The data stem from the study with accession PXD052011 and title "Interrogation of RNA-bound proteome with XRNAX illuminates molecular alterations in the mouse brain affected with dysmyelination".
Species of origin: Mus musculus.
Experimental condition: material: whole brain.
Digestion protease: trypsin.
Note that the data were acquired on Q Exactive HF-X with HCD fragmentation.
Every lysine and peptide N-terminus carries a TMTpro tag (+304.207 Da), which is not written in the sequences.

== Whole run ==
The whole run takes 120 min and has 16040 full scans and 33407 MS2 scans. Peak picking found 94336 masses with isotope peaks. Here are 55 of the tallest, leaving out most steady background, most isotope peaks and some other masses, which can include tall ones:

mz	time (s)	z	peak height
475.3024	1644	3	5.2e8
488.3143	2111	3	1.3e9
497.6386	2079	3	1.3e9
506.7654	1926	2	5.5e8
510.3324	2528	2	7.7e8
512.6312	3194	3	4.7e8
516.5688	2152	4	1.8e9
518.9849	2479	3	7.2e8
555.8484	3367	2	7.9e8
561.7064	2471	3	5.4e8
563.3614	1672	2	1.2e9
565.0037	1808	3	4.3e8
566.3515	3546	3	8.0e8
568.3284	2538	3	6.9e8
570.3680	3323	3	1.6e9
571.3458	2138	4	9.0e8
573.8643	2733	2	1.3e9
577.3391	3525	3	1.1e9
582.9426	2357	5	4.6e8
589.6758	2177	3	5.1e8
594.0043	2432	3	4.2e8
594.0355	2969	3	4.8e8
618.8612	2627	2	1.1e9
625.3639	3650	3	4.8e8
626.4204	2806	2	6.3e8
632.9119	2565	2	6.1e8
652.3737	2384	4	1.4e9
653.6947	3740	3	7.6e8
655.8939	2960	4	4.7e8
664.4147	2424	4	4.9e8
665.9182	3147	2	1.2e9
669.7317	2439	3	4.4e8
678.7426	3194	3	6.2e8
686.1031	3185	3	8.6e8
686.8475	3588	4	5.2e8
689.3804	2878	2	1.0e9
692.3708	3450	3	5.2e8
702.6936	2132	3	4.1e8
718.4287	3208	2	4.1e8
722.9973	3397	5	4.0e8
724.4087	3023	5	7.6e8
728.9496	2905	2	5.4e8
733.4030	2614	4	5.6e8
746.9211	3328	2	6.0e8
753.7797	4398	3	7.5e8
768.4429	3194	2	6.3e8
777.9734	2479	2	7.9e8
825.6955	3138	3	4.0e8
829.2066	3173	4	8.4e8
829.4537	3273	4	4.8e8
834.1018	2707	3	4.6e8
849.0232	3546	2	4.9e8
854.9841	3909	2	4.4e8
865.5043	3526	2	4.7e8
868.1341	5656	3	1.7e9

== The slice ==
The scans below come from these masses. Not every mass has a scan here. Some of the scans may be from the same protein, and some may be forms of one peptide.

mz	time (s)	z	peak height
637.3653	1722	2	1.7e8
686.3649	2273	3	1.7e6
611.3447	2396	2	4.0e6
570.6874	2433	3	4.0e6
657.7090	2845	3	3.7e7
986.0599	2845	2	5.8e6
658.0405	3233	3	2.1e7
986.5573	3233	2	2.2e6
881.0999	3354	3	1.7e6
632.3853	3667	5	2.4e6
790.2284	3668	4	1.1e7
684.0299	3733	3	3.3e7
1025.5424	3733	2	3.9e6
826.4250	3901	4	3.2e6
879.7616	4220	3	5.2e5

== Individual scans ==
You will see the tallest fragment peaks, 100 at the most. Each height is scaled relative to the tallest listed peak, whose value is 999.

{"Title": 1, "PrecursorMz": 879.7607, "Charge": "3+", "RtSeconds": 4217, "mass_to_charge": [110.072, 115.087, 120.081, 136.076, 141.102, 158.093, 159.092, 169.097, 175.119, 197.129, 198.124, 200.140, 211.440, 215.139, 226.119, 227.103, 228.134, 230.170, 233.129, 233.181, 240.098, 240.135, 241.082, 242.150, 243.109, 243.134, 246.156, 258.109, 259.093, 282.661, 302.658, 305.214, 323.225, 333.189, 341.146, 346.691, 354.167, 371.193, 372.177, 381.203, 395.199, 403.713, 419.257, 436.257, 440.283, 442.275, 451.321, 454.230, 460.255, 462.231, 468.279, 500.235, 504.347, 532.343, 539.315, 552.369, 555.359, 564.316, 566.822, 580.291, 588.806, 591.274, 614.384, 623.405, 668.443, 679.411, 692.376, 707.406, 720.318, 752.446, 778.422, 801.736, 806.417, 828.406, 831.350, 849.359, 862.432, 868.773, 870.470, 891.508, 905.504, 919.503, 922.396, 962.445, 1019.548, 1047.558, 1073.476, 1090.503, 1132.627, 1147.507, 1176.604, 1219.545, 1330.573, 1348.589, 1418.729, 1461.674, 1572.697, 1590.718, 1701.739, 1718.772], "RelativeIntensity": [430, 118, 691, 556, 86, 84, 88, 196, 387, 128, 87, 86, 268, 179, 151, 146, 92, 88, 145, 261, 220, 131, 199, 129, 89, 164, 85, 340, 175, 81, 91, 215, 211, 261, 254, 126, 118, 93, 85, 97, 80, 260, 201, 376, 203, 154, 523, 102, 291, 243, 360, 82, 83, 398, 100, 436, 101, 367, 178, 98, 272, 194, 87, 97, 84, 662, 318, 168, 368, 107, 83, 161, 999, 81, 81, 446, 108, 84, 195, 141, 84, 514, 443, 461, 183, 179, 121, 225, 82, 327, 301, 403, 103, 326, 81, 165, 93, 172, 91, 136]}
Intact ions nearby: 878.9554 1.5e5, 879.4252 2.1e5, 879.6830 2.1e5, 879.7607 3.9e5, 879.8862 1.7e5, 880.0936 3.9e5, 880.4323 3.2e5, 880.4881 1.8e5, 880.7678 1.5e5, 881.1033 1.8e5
Assigned peaks:
| m/z | ion |
|---|---|
| 175.119 | y1 |
| 246.156 | y2 |
| 333.189 | y3 |
| 462.231 | y4 |
| 591.274 | y5 |
| 720.318 | y6 |
| 849.359 | y7 |
| 962.445 | y8 |
| 1090.503 | y9 |
| 1219.545 | y10 |
| 1348.589 | y11 |
| 1461.674 | y12 |
| 1590.718 | y13 |
| 1718.772 | y14 |
| 436.257 | b1 |
| 564.316 | b2 |
| 692.376 | b3 |
| 806.417 | b4 |
| 919.503 | b5 |
| 1047.558 | b6 |
| 1176.604 | b7 |
| 1418.729 | b9 |
| 158.093 | y1-NH3 |
| 831.350 | y7-H2O |
| 1073.476 | y9-NH3 |
| 1330.573 | y11-H2O |
| 1572.697 | y13-H2O |
| 1701.739 | y14-NH3 |
| 778.422 | a4 |
| 891.508 | a5 |
| 354.167 | int. ELE-H2O |
| 371.193 | int. IQE |
| 372.177 | int. ELE |
| 500.235 | int. QELE |
| 305.214 | tag ion |
Candidates: {"MQQNIQELEEQLEEEESAR": 0.99}
Source protein: Myosin-9 (Myh9, Q8VDD5)

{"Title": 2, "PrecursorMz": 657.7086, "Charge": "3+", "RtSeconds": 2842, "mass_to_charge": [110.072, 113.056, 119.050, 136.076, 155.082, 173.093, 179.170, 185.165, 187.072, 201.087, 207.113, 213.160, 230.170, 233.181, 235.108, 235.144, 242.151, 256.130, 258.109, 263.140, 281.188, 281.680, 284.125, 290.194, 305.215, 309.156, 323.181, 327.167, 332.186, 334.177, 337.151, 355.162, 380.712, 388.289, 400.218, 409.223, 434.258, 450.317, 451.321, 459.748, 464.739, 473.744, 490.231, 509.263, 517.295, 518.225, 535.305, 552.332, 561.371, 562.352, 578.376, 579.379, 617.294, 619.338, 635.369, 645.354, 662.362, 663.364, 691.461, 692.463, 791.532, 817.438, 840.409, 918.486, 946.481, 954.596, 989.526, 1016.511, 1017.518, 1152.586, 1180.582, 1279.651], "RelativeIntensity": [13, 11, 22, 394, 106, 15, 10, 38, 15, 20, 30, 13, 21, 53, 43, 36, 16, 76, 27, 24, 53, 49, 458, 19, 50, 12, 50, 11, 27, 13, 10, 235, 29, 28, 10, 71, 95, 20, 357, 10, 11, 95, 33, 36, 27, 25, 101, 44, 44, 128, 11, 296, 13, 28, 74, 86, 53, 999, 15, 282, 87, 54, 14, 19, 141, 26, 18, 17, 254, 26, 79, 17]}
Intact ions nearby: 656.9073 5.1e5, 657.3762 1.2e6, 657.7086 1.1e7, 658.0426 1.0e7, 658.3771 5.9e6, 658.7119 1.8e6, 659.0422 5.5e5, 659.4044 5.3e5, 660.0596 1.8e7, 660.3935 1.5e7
Assigned peaks:
| m/z | ion |
|---|---|
| 451.321 | y1 |
| 579.379 | y2 |
| 290.194 | y2++ |
| 692.463 | y3 |
| 791.532 | y4 |
| 954.596 | y5 |
| 434.258 | b1 |
| 535.305 | b2 |
| 663.364 | b3 |
| 817.438 | b5 |
| 946.481 | b6 |
| 1017.518 | b7 |
| 1180.582 | b8 |
| 1279.651 | b9 |
| 561.371 | y2-H2O |
| 562.352 | y2-NH3 |
| 281.680 | y2-NH3++ |
| 517.295 | b2-H2O |
| 645.354 | b3-H2O |
| 635.369 | a3 |
| 918.486 | a6 |
| 989.526 | a7 |
| 1152.586 | a8 |
| 155.082 | int. PG |
| 173.093 | int. EA-CO |
| 185.165 | int. VI-CO |
| 187.072 | int. GE |
| 201.087 | int. EA |
| 207.113 | int. AY-CO |
| 213.160 | int. VI |
| 235.108 | int. AY |
| 235.144 | int. YV-CO |
| 242.151 | int. IQ |
| 258.109 | int. GEA |
| 263.140 | int. YV |
| 284.125 | int. PGE |
| 309.156 | int. TQP-H2O |
| 327.167 | int. TQP |
| 334.177 | int. AYV |
| 355.162 | int. PGEA |
| 518.225 | int. PGEAY |
| 617.294 | int. PGEAYV |
| 136.076 | immonium Y |
| 305.215 | tag ion |
Candidates: {"ETQPGEAYVIQK": 0.99}
Source protein: Microtubule-associated protein 1B (Map1b, P14873)

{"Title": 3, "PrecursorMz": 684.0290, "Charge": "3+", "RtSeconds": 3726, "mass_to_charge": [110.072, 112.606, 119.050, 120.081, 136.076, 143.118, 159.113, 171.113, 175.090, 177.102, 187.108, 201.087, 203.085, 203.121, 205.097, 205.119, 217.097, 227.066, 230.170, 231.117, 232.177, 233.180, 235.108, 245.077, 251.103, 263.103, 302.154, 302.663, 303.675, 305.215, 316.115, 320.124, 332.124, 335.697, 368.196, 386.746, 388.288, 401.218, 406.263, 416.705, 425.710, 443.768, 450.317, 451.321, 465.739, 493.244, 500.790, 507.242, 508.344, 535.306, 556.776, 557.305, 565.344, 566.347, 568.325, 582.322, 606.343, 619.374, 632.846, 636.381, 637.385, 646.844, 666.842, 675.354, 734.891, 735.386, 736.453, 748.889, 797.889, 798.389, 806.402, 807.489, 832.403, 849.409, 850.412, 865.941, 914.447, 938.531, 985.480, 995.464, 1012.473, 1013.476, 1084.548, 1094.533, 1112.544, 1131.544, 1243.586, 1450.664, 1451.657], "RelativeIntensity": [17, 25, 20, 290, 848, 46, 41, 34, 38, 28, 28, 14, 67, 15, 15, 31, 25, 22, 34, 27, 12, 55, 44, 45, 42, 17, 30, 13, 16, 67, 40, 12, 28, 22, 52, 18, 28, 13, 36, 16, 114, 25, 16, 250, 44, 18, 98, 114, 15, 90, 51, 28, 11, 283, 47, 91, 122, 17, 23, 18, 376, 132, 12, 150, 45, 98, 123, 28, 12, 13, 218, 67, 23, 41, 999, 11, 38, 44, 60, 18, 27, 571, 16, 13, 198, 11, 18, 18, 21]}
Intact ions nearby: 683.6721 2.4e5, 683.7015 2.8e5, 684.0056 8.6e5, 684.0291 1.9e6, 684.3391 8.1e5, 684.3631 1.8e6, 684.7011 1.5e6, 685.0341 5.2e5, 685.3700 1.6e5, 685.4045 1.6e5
Assigned peaks:
| m/z | ion |
|---|---|
| 451.321 | y1 |
| 566.347 | y2 |
| 637.385 | y3 |
| 736.453 | y4 |
| 807.489 | y5 |
| 938.531 | y6 |
| 406.263 | b1 |
| 535.306 | b2 |
| 606.343 | b3 |
| 735.386 | b4 |
| 850.412 | b5 |
| 1013.476 | b6 |
| 1112.544 | b7 |
| 1243.586 | b8 |
| 619.374 | y3-H2O |
| 832.403 | b5-H2O |
| 995.464 | b6-H2O |
| 1094.533 | b7-H2O |
| 985.480 | a6 |
| 1084.548 | a7 |
| 143.118 | int. AV-CO |
| 171.113 | int. AV |
| 175.090 | int. MA-CO |
| 201.087 | int. EA |
| 203.085 | int. MA |
| 203.121 | int. VM-CO |
| 227.066 | int. ED-H2O |
| 231.117 | int. VM |
| 245.077 | int. ED |
| 302.154 | int. VMA |
| 316.115 | int. AED |
| 136.076 | immonium Y |
| 305.215 | tag ion |
Candidates: {"TEAEDYVMAVADK": 0.99}
Source protein: Microtubule-associated protein 1B (Map1b, P14873)

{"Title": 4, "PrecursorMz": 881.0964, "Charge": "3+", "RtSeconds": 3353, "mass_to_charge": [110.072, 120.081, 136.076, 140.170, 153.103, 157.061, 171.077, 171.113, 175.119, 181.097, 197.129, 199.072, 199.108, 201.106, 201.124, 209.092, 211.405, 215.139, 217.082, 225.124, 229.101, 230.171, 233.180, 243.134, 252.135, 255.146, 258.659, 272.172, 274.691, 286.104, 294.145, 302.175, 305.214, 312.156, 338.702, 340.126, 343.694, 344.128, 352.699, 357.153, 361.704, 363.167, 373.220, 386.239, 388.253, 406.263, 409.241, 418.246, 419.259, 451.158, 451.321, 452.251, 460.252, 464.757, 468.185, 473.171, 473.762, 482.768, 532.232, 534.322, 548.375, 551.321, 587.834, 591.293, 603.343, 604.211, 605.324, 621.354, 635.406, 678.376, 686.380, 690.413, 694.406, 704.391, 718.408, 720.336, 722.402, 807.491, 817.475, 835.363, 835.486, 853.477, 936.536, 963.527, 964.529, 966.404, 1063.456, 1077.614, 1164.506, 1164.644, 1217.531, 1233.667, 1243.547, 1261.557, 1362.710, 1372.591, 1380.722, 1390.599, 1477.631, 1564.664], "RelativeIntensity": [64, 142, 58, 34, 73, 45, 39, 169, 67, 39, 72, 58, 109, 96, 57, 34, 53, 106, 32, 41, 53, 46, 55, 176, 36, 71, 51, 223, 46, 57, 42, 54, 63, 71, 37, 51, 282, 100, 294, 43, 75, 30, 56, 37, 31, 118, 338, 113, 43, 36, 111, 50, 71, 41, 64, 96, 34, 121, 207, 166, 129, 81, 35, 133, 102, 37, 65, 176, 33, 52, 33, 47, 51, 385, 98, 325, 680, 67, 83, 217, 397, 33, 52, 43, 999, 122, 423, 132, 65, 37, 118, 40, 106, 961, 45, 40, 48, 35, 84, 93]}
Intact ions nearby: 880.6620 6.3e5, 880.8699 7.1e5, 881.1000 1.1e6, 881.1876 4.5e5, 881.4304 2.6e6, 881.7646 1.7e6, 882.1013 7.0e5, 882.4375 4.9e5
Assigned peaks:
| m/z | ion |
|---|---|
| 175.119 | y1 |
| 272.172 | y2 |
| 373.220 | y3 |
| 460.252 | y4 |
| 591.293 | y5 |
| 720.336 | y6 |
| 835.363 | y7 |
| 966.404 | y8 |
| 1063.456 | y9 |
| 532.232 | y9++ |
| 1164.506 | y10 |
| 1261.557 | y11 |
| 1390.599 | y12 |
| 1477.631 | y13 |
| 1564.664 | y14 |
| 406.263 | b1 |
| 534.322 | b2 |
| 621.354 | b3 |
| 722.402 | b4 |
| 835.486 | b5 |
| 964.529 | b6 |
| 1077.614 | b7 |
| 1164.644 | b8 |
| 1380.722 | b10 |
| 255.146 | y2-NH3 |
| 1243.547 | y11-H2O |
| 1372.591 | y12-H2O |
| 603.343 | b3-H2O |
| 704.391 | b4-H2O |
| 817.475 | b5-H2O |
| 1233.667 | b9-H2O |
| 1362.710 | b10-H2O |
| 694.406 | a4 |
| 807.491 | a5 |
| 936.536 | a6 |
| 171.113 | int. PT-CO |
| 181.097 | int. PT-H2O |
| 197.129 | int. TI-H2O |
| 199.072 | int. SE-H2O |
| 199.108 | int. PT |
| 201.106 | int. PM-CO |
| 201.124 | int. IS |
| 215.139 | int. TI |
| 217.082 | int. SE |
| 225.124 | int. IE-H2O |
| 229.101 | int. PM |
| 243.134 | int. IE |
| 344.128 | int. PMD |
| 473.171 | int. PMDE |
| 604.211 | int. PMDEM |
| 305.214 | tag ion |
Candidates: {"TQSTIEISSEPTPMDEMSTPR": 0.99}
Source protein: Microtubule-associated protein 1B (Map1b, P14873)

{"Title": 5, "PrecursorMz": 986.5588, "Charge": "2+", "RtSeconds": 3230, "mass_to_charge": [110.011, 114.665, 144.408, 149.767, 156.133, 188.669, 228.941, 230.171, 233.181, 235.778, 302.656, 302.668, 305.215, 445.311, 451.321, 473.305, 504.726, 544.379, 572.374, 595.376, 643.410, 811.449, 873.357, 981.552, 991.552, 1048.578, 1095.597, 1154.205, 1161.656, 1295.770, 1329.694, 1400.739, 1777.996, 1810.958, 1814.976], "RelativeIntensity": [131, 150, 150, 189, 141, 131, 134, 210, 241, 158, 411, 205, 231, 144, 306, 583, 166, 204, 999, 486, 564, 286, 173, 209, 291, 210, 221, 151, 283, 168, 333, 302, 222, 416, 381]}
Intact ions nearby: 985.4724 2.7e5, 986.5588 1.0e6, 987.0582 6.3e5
Assigned peaks:
| m/z | ion |
|---|---|
| 451.321 | y1 |
| 595.376 | y3 |
| 811.449 | y5 |
| 981.552 | y7 |
| 1095.597 | y8 |
| 1329.694 | y10 |
| 1400.739 | y11 |
| 473.305 | b2 |
| 572.374 | b3 |
| 643.410 | b4 |
| 991.552 | b7 |
| 1048.578 | b8 |
| 1161.656 | b9 |
| 445.311 | a2 |
| 544.379 | a3 |
| 305.215 | tag ion |
Candidates: {"PAVASFNGLSEGSK": 0.99}
Source protein: Microtubule-associated protein 1B (Map1b, P14873)

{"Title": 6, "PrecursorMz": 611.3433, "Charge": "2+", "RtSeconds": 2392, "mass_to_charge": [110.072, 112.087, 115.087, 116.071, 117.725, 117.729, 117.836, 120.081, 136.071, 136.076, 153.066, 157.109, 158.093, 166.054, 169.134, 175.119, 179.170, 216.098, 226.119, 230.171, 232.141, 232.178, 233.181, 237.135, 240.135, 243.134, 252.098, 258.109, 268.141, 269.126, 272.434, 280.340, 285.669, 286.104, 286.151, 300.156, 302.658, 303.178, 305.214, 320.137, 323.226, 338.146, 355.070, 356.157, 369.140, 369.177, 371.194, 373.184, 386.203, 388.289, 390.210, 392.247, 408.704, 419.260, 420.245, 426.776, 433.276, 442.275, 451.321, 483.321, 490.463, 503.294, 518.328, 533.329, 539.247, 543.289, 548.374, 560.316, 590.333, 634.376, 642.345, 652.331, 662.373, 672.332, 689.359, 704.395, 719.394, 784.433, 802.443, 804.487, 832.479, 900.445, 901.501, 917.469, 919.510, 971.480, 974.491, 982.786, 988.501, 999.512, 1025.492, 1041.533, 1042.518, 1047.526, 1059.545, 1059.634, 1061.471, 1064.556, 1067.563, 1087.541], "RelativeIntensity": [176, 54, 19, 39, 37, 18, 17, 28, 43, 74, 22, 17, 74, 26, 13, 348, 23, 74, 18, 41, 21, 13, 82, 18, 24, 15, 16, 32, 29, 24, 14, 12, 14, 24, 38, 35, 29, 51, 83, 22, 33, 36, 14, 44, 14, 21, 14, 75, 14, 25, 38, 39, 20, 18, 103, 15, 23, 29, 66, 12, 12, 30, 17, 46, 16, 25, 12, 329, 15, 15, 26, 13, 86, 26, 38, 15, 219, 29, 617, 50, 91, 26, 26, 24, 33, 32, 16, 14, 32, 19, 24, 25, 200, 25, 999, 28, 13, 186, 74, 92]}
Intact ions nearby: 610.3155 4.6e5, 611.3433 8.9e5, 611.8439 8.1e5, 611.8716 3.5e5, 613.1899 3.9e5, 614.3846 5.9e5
Assigned peaks:
| m/z | ion |
|---|---|
| 175.119 | y1 |
| 303.178 | y2 |
| 390.210 | y3 |
| 503.294 | y4 |
| 560.316 | y5 |
| 689.359 | y6 |
| 802.443 | y7 |
| 420.245 | b1 |
| 533.329 | b2 |
| 662.373 | b3 |
| 719.394 | b4 |
| 832.479 | b5 |
| 919.510 | b6 |
| 157.109 | y1-H2O |
| 158.093 | y1-NH3 |
| 286.151 | y2-NH3 |
| 373.184 | y3-NH3 |
| 543.289 | y5-NH3 |
| 672.332 | y6-NH3 |
| 784.433 | y7-H2O |
| 901.501 | b6-H2O |
| 392.247 | a1 |
| 634.376 | a3 |
| 300.156 | int. LEG |
| 386.203 | int. GLSQ |
| 112.087 | immonium R-NH3 |
| 305.214 | tag ion |
Candidates: {"DLEGLSQR": 0.99}
Source protein: Myosin-9 (Myh9, Q8VDD5)

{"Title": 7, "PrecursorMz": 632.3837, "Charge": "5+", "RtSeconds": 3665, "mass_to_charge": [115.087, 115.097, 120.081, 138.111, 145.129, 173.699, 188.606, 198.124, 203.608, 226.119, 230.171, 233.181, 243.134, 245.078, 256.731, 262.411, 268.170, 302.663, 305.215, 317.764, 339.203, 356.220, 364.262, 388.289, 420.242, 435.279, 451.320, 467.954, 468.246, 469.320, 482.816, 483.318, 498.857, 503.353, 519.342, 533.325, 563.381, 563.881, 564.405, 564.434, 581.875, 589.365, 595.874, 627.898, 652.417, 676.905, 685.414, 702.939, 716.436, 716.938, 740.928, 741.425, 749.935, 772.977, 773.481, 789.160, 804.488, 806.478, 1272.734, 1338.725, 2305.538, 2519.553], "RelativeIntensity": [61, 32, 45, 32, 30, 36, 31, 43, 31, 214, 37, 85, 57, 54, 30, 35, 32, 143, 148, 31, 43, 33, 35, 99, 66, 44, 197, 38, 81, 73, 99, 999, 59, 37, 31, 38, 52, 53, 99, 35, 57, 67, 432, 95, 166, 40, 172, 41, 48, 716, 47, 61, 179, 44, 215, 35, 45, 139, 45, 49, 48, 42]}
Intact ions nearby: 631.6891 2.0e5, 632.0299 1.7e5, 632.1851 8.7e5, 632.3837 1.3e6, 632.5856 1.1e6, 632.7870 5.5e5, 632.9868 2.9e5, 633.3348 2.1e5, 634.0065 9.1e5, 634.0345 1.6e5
Assigned peaks:
| m/z | ion |
|---|---|
| 451.320 | y1 |
| 564.405 | y2 |
| 498.857 | y3++ |
| 563.381 | y4++ |
| 627.898 | y5++ |
| 685.414 | y6++ |
| 749.935 | y7++ |
| 806.478 | y8++ |
| 420.242 | b1 |
| 533.325 | b2 |
| 483.318 | b3++ |
| 595.874 | b5++ |
| 652.417 | b6++ |
| 716.938 | b7++ |
| 773.481 | b8++ |
| 676.905 | y6-NH3++ |
| 740.928 | y7-H2O++ |
| 741.425 | y7-NH3++ |
| 198.124 | int. PQ-CO |
| 226.119 | int. PQ |
| 243.134 | int. LE |
| 245.078 | int. ED |
| 339.203 | int. PQL |
| 356.220 | int. LEL |
| 468.246 | int. PQLE |
| 305.215 | tag ion |
| 563.881 | y4++ M+1 |
Candidates: {"DIKPQLELIEDEEKLK at M+1": 0.99}
Source protein: Microtubule-associated protein 1B (Map1b, P14873)

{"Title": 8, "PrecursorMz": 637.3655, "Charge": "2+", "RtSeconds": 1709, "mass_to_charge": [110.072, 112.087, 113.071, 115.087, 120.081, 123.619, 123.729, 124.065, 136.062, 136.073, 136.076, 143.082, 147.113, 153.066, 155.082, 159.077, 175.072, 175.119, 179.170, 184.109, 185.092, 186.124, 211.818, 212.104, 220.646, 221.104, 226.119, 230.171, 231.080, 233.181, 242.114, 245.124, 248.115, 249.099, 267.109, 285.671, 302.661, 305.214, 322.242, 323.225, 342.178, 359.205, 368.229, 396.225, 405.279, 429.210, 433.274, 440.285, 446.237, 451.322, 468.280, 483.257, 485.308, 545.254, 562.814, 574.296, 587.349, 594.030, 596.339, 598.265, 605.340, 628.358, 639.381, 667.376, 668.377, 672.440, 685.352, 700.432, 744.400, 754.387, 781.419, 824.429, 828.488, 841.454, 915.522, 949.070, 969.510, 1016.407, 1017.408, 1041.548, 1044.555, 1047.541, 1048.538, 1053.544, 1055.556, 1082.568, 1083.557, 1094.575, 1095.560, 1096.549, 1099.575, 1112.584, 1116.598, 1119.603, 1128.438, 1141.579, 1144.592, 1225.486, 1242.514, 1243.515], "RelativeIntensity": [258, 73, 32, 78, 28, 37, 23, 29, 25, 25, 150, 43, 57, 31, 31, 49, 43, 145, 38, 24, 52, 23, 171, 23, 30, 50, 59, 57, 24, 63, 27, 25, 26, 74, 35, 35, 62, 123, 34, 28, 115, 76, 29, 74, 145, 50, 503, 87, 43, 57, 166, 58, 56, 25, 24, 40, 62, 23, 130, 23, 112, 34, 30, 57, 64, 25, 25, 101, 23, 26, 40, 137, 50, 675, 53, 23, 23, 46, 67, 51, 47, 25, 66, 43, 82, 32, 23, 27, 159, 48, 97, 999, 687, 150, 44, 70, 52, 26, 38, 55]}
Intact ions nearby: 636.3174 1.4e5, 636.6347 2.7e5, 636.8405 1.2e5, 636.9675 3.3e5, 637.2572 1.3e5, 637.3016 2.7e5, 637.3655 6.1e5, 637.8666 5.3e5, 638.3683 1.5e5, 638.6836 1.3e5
Assigned peaks:
| m/z | ion |
|---|---|
| 175.119 | y1 |
| 359.205 | y3 |
| 446.237 | y4 |
| 574.296 | y5 |
| 744.400 | y7 |
| 841.454 | y8 |
| 433.274 | b1 |
| 587.349 | b3 |
| 700.432 | b4 |
| 828.488 | b5 |
| 915.522 | b6 |
| 245.124 | y2-NH3 |
| 342.178 | y3-NH3 |
| 429.210 | y4-NH3 |
| 824.429 | y8-NH3 |
| 405.279 | a1 |
| 672.440 | a4 |
| 628.358 | precursor-H2O++ |
| 396.225 | int. PGIQ |
| 483.257 | int. PGIQS |
| 112.087 | immonium R-NH3 |
| 305.214 | tag ion |
Candidates: {"QPGIQSPSR": 0.99}
Source protein: Microtubule-associated protein 1B (Map1b, P14873)

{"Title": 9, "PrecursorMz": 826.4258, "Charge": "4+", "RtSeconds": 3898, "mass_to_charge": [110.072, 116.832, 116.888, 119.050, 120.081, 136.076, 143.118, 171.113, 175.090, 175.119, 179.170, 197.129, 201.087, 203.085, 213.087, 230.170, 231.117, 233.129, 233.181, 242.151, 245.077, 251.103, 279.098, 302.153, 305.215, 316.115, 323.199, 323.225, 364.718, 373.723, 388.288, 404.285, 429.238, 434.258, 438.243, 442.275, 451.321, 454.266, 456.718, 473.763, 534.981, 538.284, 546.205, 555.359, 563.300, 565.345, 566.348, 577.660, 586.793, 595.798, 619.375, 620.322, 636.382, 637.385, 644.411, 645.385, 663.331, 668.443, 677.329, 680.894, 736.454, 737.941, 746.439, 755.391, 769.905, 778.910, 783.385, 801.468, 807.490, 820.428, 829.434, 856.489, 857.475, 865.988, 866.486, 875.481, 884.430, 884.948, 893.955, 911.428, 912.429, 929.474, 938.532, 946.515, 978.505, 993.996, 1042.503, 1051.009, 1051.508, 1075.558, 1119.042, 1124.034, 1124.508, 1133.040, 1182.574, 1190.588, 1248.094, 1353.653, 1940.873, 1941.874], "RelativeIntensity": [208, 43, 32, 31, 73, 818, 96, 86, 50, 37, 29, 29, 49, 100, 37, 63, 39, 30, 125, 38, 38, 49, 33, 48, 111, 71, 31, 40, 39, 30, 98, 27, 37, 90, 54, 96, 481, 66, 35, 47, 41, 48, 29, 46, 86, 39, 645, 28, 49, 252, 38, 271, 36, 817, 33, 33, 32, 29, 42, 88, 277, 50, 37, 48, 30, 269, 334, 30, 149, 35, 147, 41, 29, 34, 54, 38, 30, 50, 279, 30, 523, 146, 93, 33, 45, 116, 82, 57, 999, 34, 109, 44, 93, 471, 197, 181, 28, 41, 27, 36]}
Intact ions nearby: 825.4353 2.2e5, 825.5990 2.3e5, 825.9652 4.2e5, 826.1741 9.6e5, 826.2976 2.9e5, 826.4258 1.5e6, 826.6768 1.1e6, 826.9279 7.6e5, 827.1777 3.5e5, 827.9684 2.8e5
Assigned peaks:
| m/z | ion |
|---|---|
| 451.321 | y1 |
| 566.348 | y2 |
| 637.385 | y3 |
| 736.454 | y4 |
| 807.490 | y5 |
| 938.532 | y6 |
| 434.258 | b1 |
| 563.300 | b2 |
| 620.322 | b3 |
| 783.385 | b4 |
| 912.429 | b5 |
| 1124.508 | b7 |
| 778.910 | b8++ |
| 829.434 | b9++ |
| 893.955 | b10++ |
| 929.474 | b11++ |
| 993.996 | b12++ |
| 1051.508 | b13++ |
| 1133.040 | b14++ |
| 1182.574 | b15++ |
| 1248.094 | b16++ |
| 619.375 | y3-H2O |
| 769.905 | b8-H2O++ |
| 820.428 | b9-H2O++ |
| 884.948 | b10-H2O++ |
| 1042.503 | b13-H2O++ |
| 1124.034 | b14-H2O++ |
| 755.391 | a4 |
| 884.430 | a5 |
| 143.118 | int. AV-CO |
| 171.113 | int. AV |
| 175.090 | int. MA-CO |
| 201.087 | int. EA |
| 203.085 | int. MA |
| 213.087 | int. PD |
| 231.117 | int. VM |
| 242.151 | int. AVA |
| 245.077 | int. ED |
| 251.103 | int. DY-CO |
| 279.098 | int. DY |
| 302.153 | int. VMA |
| 316.115 | int. AED |
| 645.385 | int. PDK |
| 746.439 | int. PDKT |
| 875.481 | int. PDKTE |
| 946.515 | int. PDKTEA |
| 136.076 | immonium Y |
| 305.215 | tag ion |
Candidates: {"EEGYEPDKTEAEDYVMAVADK at M+1": 0.99}
Source protein: Microtubule-associated protein 1B (Map1b, P14873)

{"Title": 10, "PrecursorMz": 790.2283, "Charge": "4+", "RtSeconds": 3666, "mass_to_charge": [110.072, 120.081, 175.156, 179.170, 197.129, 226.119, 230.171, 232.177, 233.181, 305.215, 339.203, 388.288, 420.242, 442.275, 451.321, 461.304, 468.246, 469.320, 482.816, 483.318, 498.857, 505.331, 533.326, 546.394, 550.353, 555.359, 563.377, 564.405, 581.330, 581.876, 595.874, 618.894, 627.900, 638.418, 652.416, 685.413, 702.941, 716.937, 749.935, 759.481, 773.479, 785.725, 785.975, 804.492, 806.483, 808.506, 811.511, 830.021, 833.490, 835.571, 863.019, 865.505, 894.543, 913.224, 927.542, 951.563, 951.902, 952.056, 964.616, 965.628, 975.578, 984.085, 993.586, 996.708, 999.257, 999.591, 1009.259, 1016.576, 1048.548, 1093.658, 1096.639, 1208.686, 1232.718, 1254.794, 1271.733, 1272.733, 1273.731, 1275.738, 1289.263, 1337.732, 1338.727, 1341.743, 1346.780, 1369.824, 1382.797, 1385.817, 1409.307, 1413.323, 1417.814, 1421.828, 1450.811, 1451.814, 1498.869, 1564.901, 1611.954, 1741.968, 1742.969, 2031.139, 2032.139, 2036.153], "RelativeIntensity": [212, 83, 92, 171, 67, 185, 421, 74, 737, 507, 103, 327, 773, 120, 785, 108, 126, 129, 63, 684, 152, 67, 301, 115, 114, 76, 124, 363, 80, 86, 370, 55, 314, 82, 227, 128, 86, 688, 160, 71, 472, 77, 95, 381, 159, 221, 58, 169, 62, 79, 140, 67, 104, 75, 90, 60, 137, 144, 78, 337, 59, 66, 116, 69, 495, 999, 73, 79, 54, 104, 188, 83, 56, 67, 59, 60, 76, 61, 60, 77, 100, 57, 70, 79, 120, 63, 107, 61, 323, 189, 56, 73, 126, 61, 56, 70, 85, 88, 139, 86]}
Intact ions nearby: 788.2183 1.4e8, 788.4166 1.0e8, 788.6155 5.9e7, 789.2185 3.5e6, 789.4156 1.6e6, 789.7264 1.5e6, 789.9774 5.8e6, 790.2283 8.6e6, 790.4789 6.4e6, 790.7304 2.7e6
Assigned peaks:
| m/z | ion |
|---|---|
| 451.321 | y1 |
| 564.405 | y2 |
| 996.708 | y3 |
| 498.857 | y3++ |
| 563.377 | y4++ |
| 1254.794 | y5 |
| 627.900 | y5++ |
| 1369.824 | y6 |
| 685.413 | y6++ |
| 1498.869 | y7 |
| 749.935 | y7++ |
| 1611.954 | y8 |
| 806.483 | y8++ |
| 863.019 | y9++ |
| 927.542 | y10++ |
| 984.085 | y11++ |
| 1096.639 | y13++ |
| 913.224 | y15+++ |
| 420.242 | b1 |
| 533.326 | b2 |
| 965.628 | b3 |
| 483.318 | b3++ |
| 595.874 | b5++ |
| 652.416 | b6++ |
| 716.937 | b7++ |
| 773.479 | b8++ |
| 830.021 | b9++ |
| 894.543 | b10++ |
| 952.056 | b11++ |
| 2032.139 | b12 |
| 1016.576 | b12++ |
| 546.394 | y2-H2O |
| 618.894 | y5-H2O++ |
| 975.578 | y11-NH3++ |
| 505.331 | a2 |
| 785.725 | precursor-NH3++++ |
| 226.119 | int. PQ |
| 339.203 | int. PQL |
| 468.246 | int. PQLE |
| 581.330 | int. PQLEL |
| 305.215 | tag ion |
| 785.975 | precursor-NH3++++ M+1 |
Candidates: {"DIKPQLELIEDEEKLK at M+1": 0.99}
Source protein: Microtubule-associated protein 1B (Map1b, P14873)

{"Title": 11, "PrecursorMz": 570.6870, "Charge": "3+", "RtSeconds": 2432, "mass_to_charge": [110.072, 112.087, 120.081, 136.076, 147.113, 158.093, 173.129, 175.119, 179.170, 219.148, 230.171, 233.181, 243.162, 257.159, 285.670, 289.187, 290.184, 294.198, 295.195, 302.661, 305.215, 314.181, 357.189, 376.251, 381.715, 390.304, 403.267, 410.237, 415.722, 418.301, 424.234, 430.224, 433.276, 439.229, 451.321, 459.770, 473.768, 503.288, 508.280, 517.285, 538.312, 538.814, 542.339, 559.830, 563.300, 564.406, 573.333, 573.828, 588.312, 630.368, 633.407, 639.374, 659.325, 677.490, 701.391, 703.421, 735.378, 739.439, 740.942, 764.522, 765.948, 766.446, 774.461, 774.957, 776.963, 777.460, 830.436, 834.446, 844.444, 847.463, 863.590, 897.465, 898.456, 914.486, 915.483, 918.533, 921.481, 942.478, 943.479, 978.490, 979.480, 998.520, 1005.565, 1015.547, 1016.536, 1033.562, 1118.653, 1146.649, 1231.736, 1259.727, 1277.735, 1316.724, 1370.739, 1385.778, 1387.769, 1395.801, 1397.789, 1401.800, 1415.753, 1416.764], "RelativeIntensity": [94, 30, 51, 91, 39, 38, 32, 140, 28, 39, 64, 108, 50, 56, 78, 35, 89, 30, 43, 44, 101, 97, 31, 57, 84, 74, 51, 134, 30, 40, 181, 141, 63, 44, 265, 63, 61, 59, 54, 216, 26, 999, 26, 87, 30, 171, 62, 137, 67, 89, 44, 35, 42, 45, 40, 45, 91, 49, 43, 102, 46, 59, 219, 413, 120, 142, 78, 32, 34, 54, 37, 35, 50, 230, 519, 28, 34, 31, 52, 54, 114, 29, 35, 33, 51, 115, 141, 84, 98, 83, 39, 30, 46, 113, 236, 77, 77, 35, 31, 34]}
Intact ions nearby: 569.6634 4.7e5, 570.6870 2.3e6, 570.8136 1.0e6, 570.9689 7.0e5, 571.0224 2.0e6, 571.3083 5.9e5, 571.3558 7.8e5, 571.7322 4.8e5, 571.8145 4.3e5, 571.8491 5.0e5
Assigned peaks:
| m/z | ion |
|---|---|
| 451.321 | y1 |
| 564.406 | y2 |
| 677.490 | y3 |
| 764.522 | y4 |
| 863.590 | y5 |
| 847.463 | b4 |
| 424.234 | b4++ |
| 473.768 | b5++ |
| 1033.562 | b6 |
| 517.285 | b6++ |
| 1146.649 | b7 |
| 573.828 | b7++ |
| 1259.727 | b8 |
| 630.368 | b8++ |
| 1231.736 | y8-H2O |
| 573.333 | b2-NH3 |
| 701.391 | b3-NH3 |
| 830.436 | b4-NH3 |
| 415.722 | b4-NH3++ |
| 1015.547 | b6-H2O |
| 1016.536 | b6-NH3 |
| 508.280 | b6-H2O++ |
| 1005.565 | a6 |
| 1118.653 | a7 |
| 112.087 | immonium R-NH3 |
| 305.215 | tag ion |
Candidates: {"REQEVSILK": 0.99}
Source protein: Myosin-9 (Myh9, Q8VDD5)

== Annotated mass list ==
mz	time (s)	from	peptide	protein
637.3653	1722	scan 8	QPGIQSPSR	Map1b
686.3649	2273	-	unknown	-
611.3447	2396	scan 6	DLEGLSQR	Myh9
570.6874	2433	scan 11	REQEVSILK	Myh9
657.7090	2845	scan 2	ETQPGEAYVIQK	Map1b
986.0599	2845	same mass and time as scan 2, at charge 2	ETQPGEAYVIQK	Map1b
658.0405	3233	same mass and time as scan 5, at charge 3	PAVASFNGLSEGSK	Map1b
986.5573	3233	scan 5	PAVASFNGLSEGSK	Map1b
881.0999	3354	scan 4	TQSTIEISSEPTPMDEMSTPR	Map1b
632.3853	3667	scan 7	DIKPQLELIEDEEKLK at M+1	Map1b
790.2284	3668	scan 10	DIKPQLELIEDEEKLK at M+1	Map1b
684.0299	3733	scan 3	TEAEDYVMAVADK	Map1b
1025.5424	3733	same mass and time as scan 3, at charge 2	TEAEDYVMAVADK	Map1b
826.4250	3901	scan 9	EEGYEPDKTEAEDYVMAVADK at M+1	Map1b
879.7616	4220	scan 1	MQQNIQELEEQLEEEESAR	Myh9

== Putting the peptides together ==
- Scans 1, 6 and 11: 3 peptides of Myosin-9 (Myh9, Q8VDD5). These scans cover residues 941-959, 1165-1173 and 1393-1400 of its 1960 residues.
- Scans 2, 3, 4, 5, 7, 8, 9 and 10: 7 peptides of Microtubule-associated protein 1B (Map1b, P14873). These scans cover residues 850-877, 1028-1048, 1068-1076, 1117-1137 and 1174-1187 of its 2464 residues.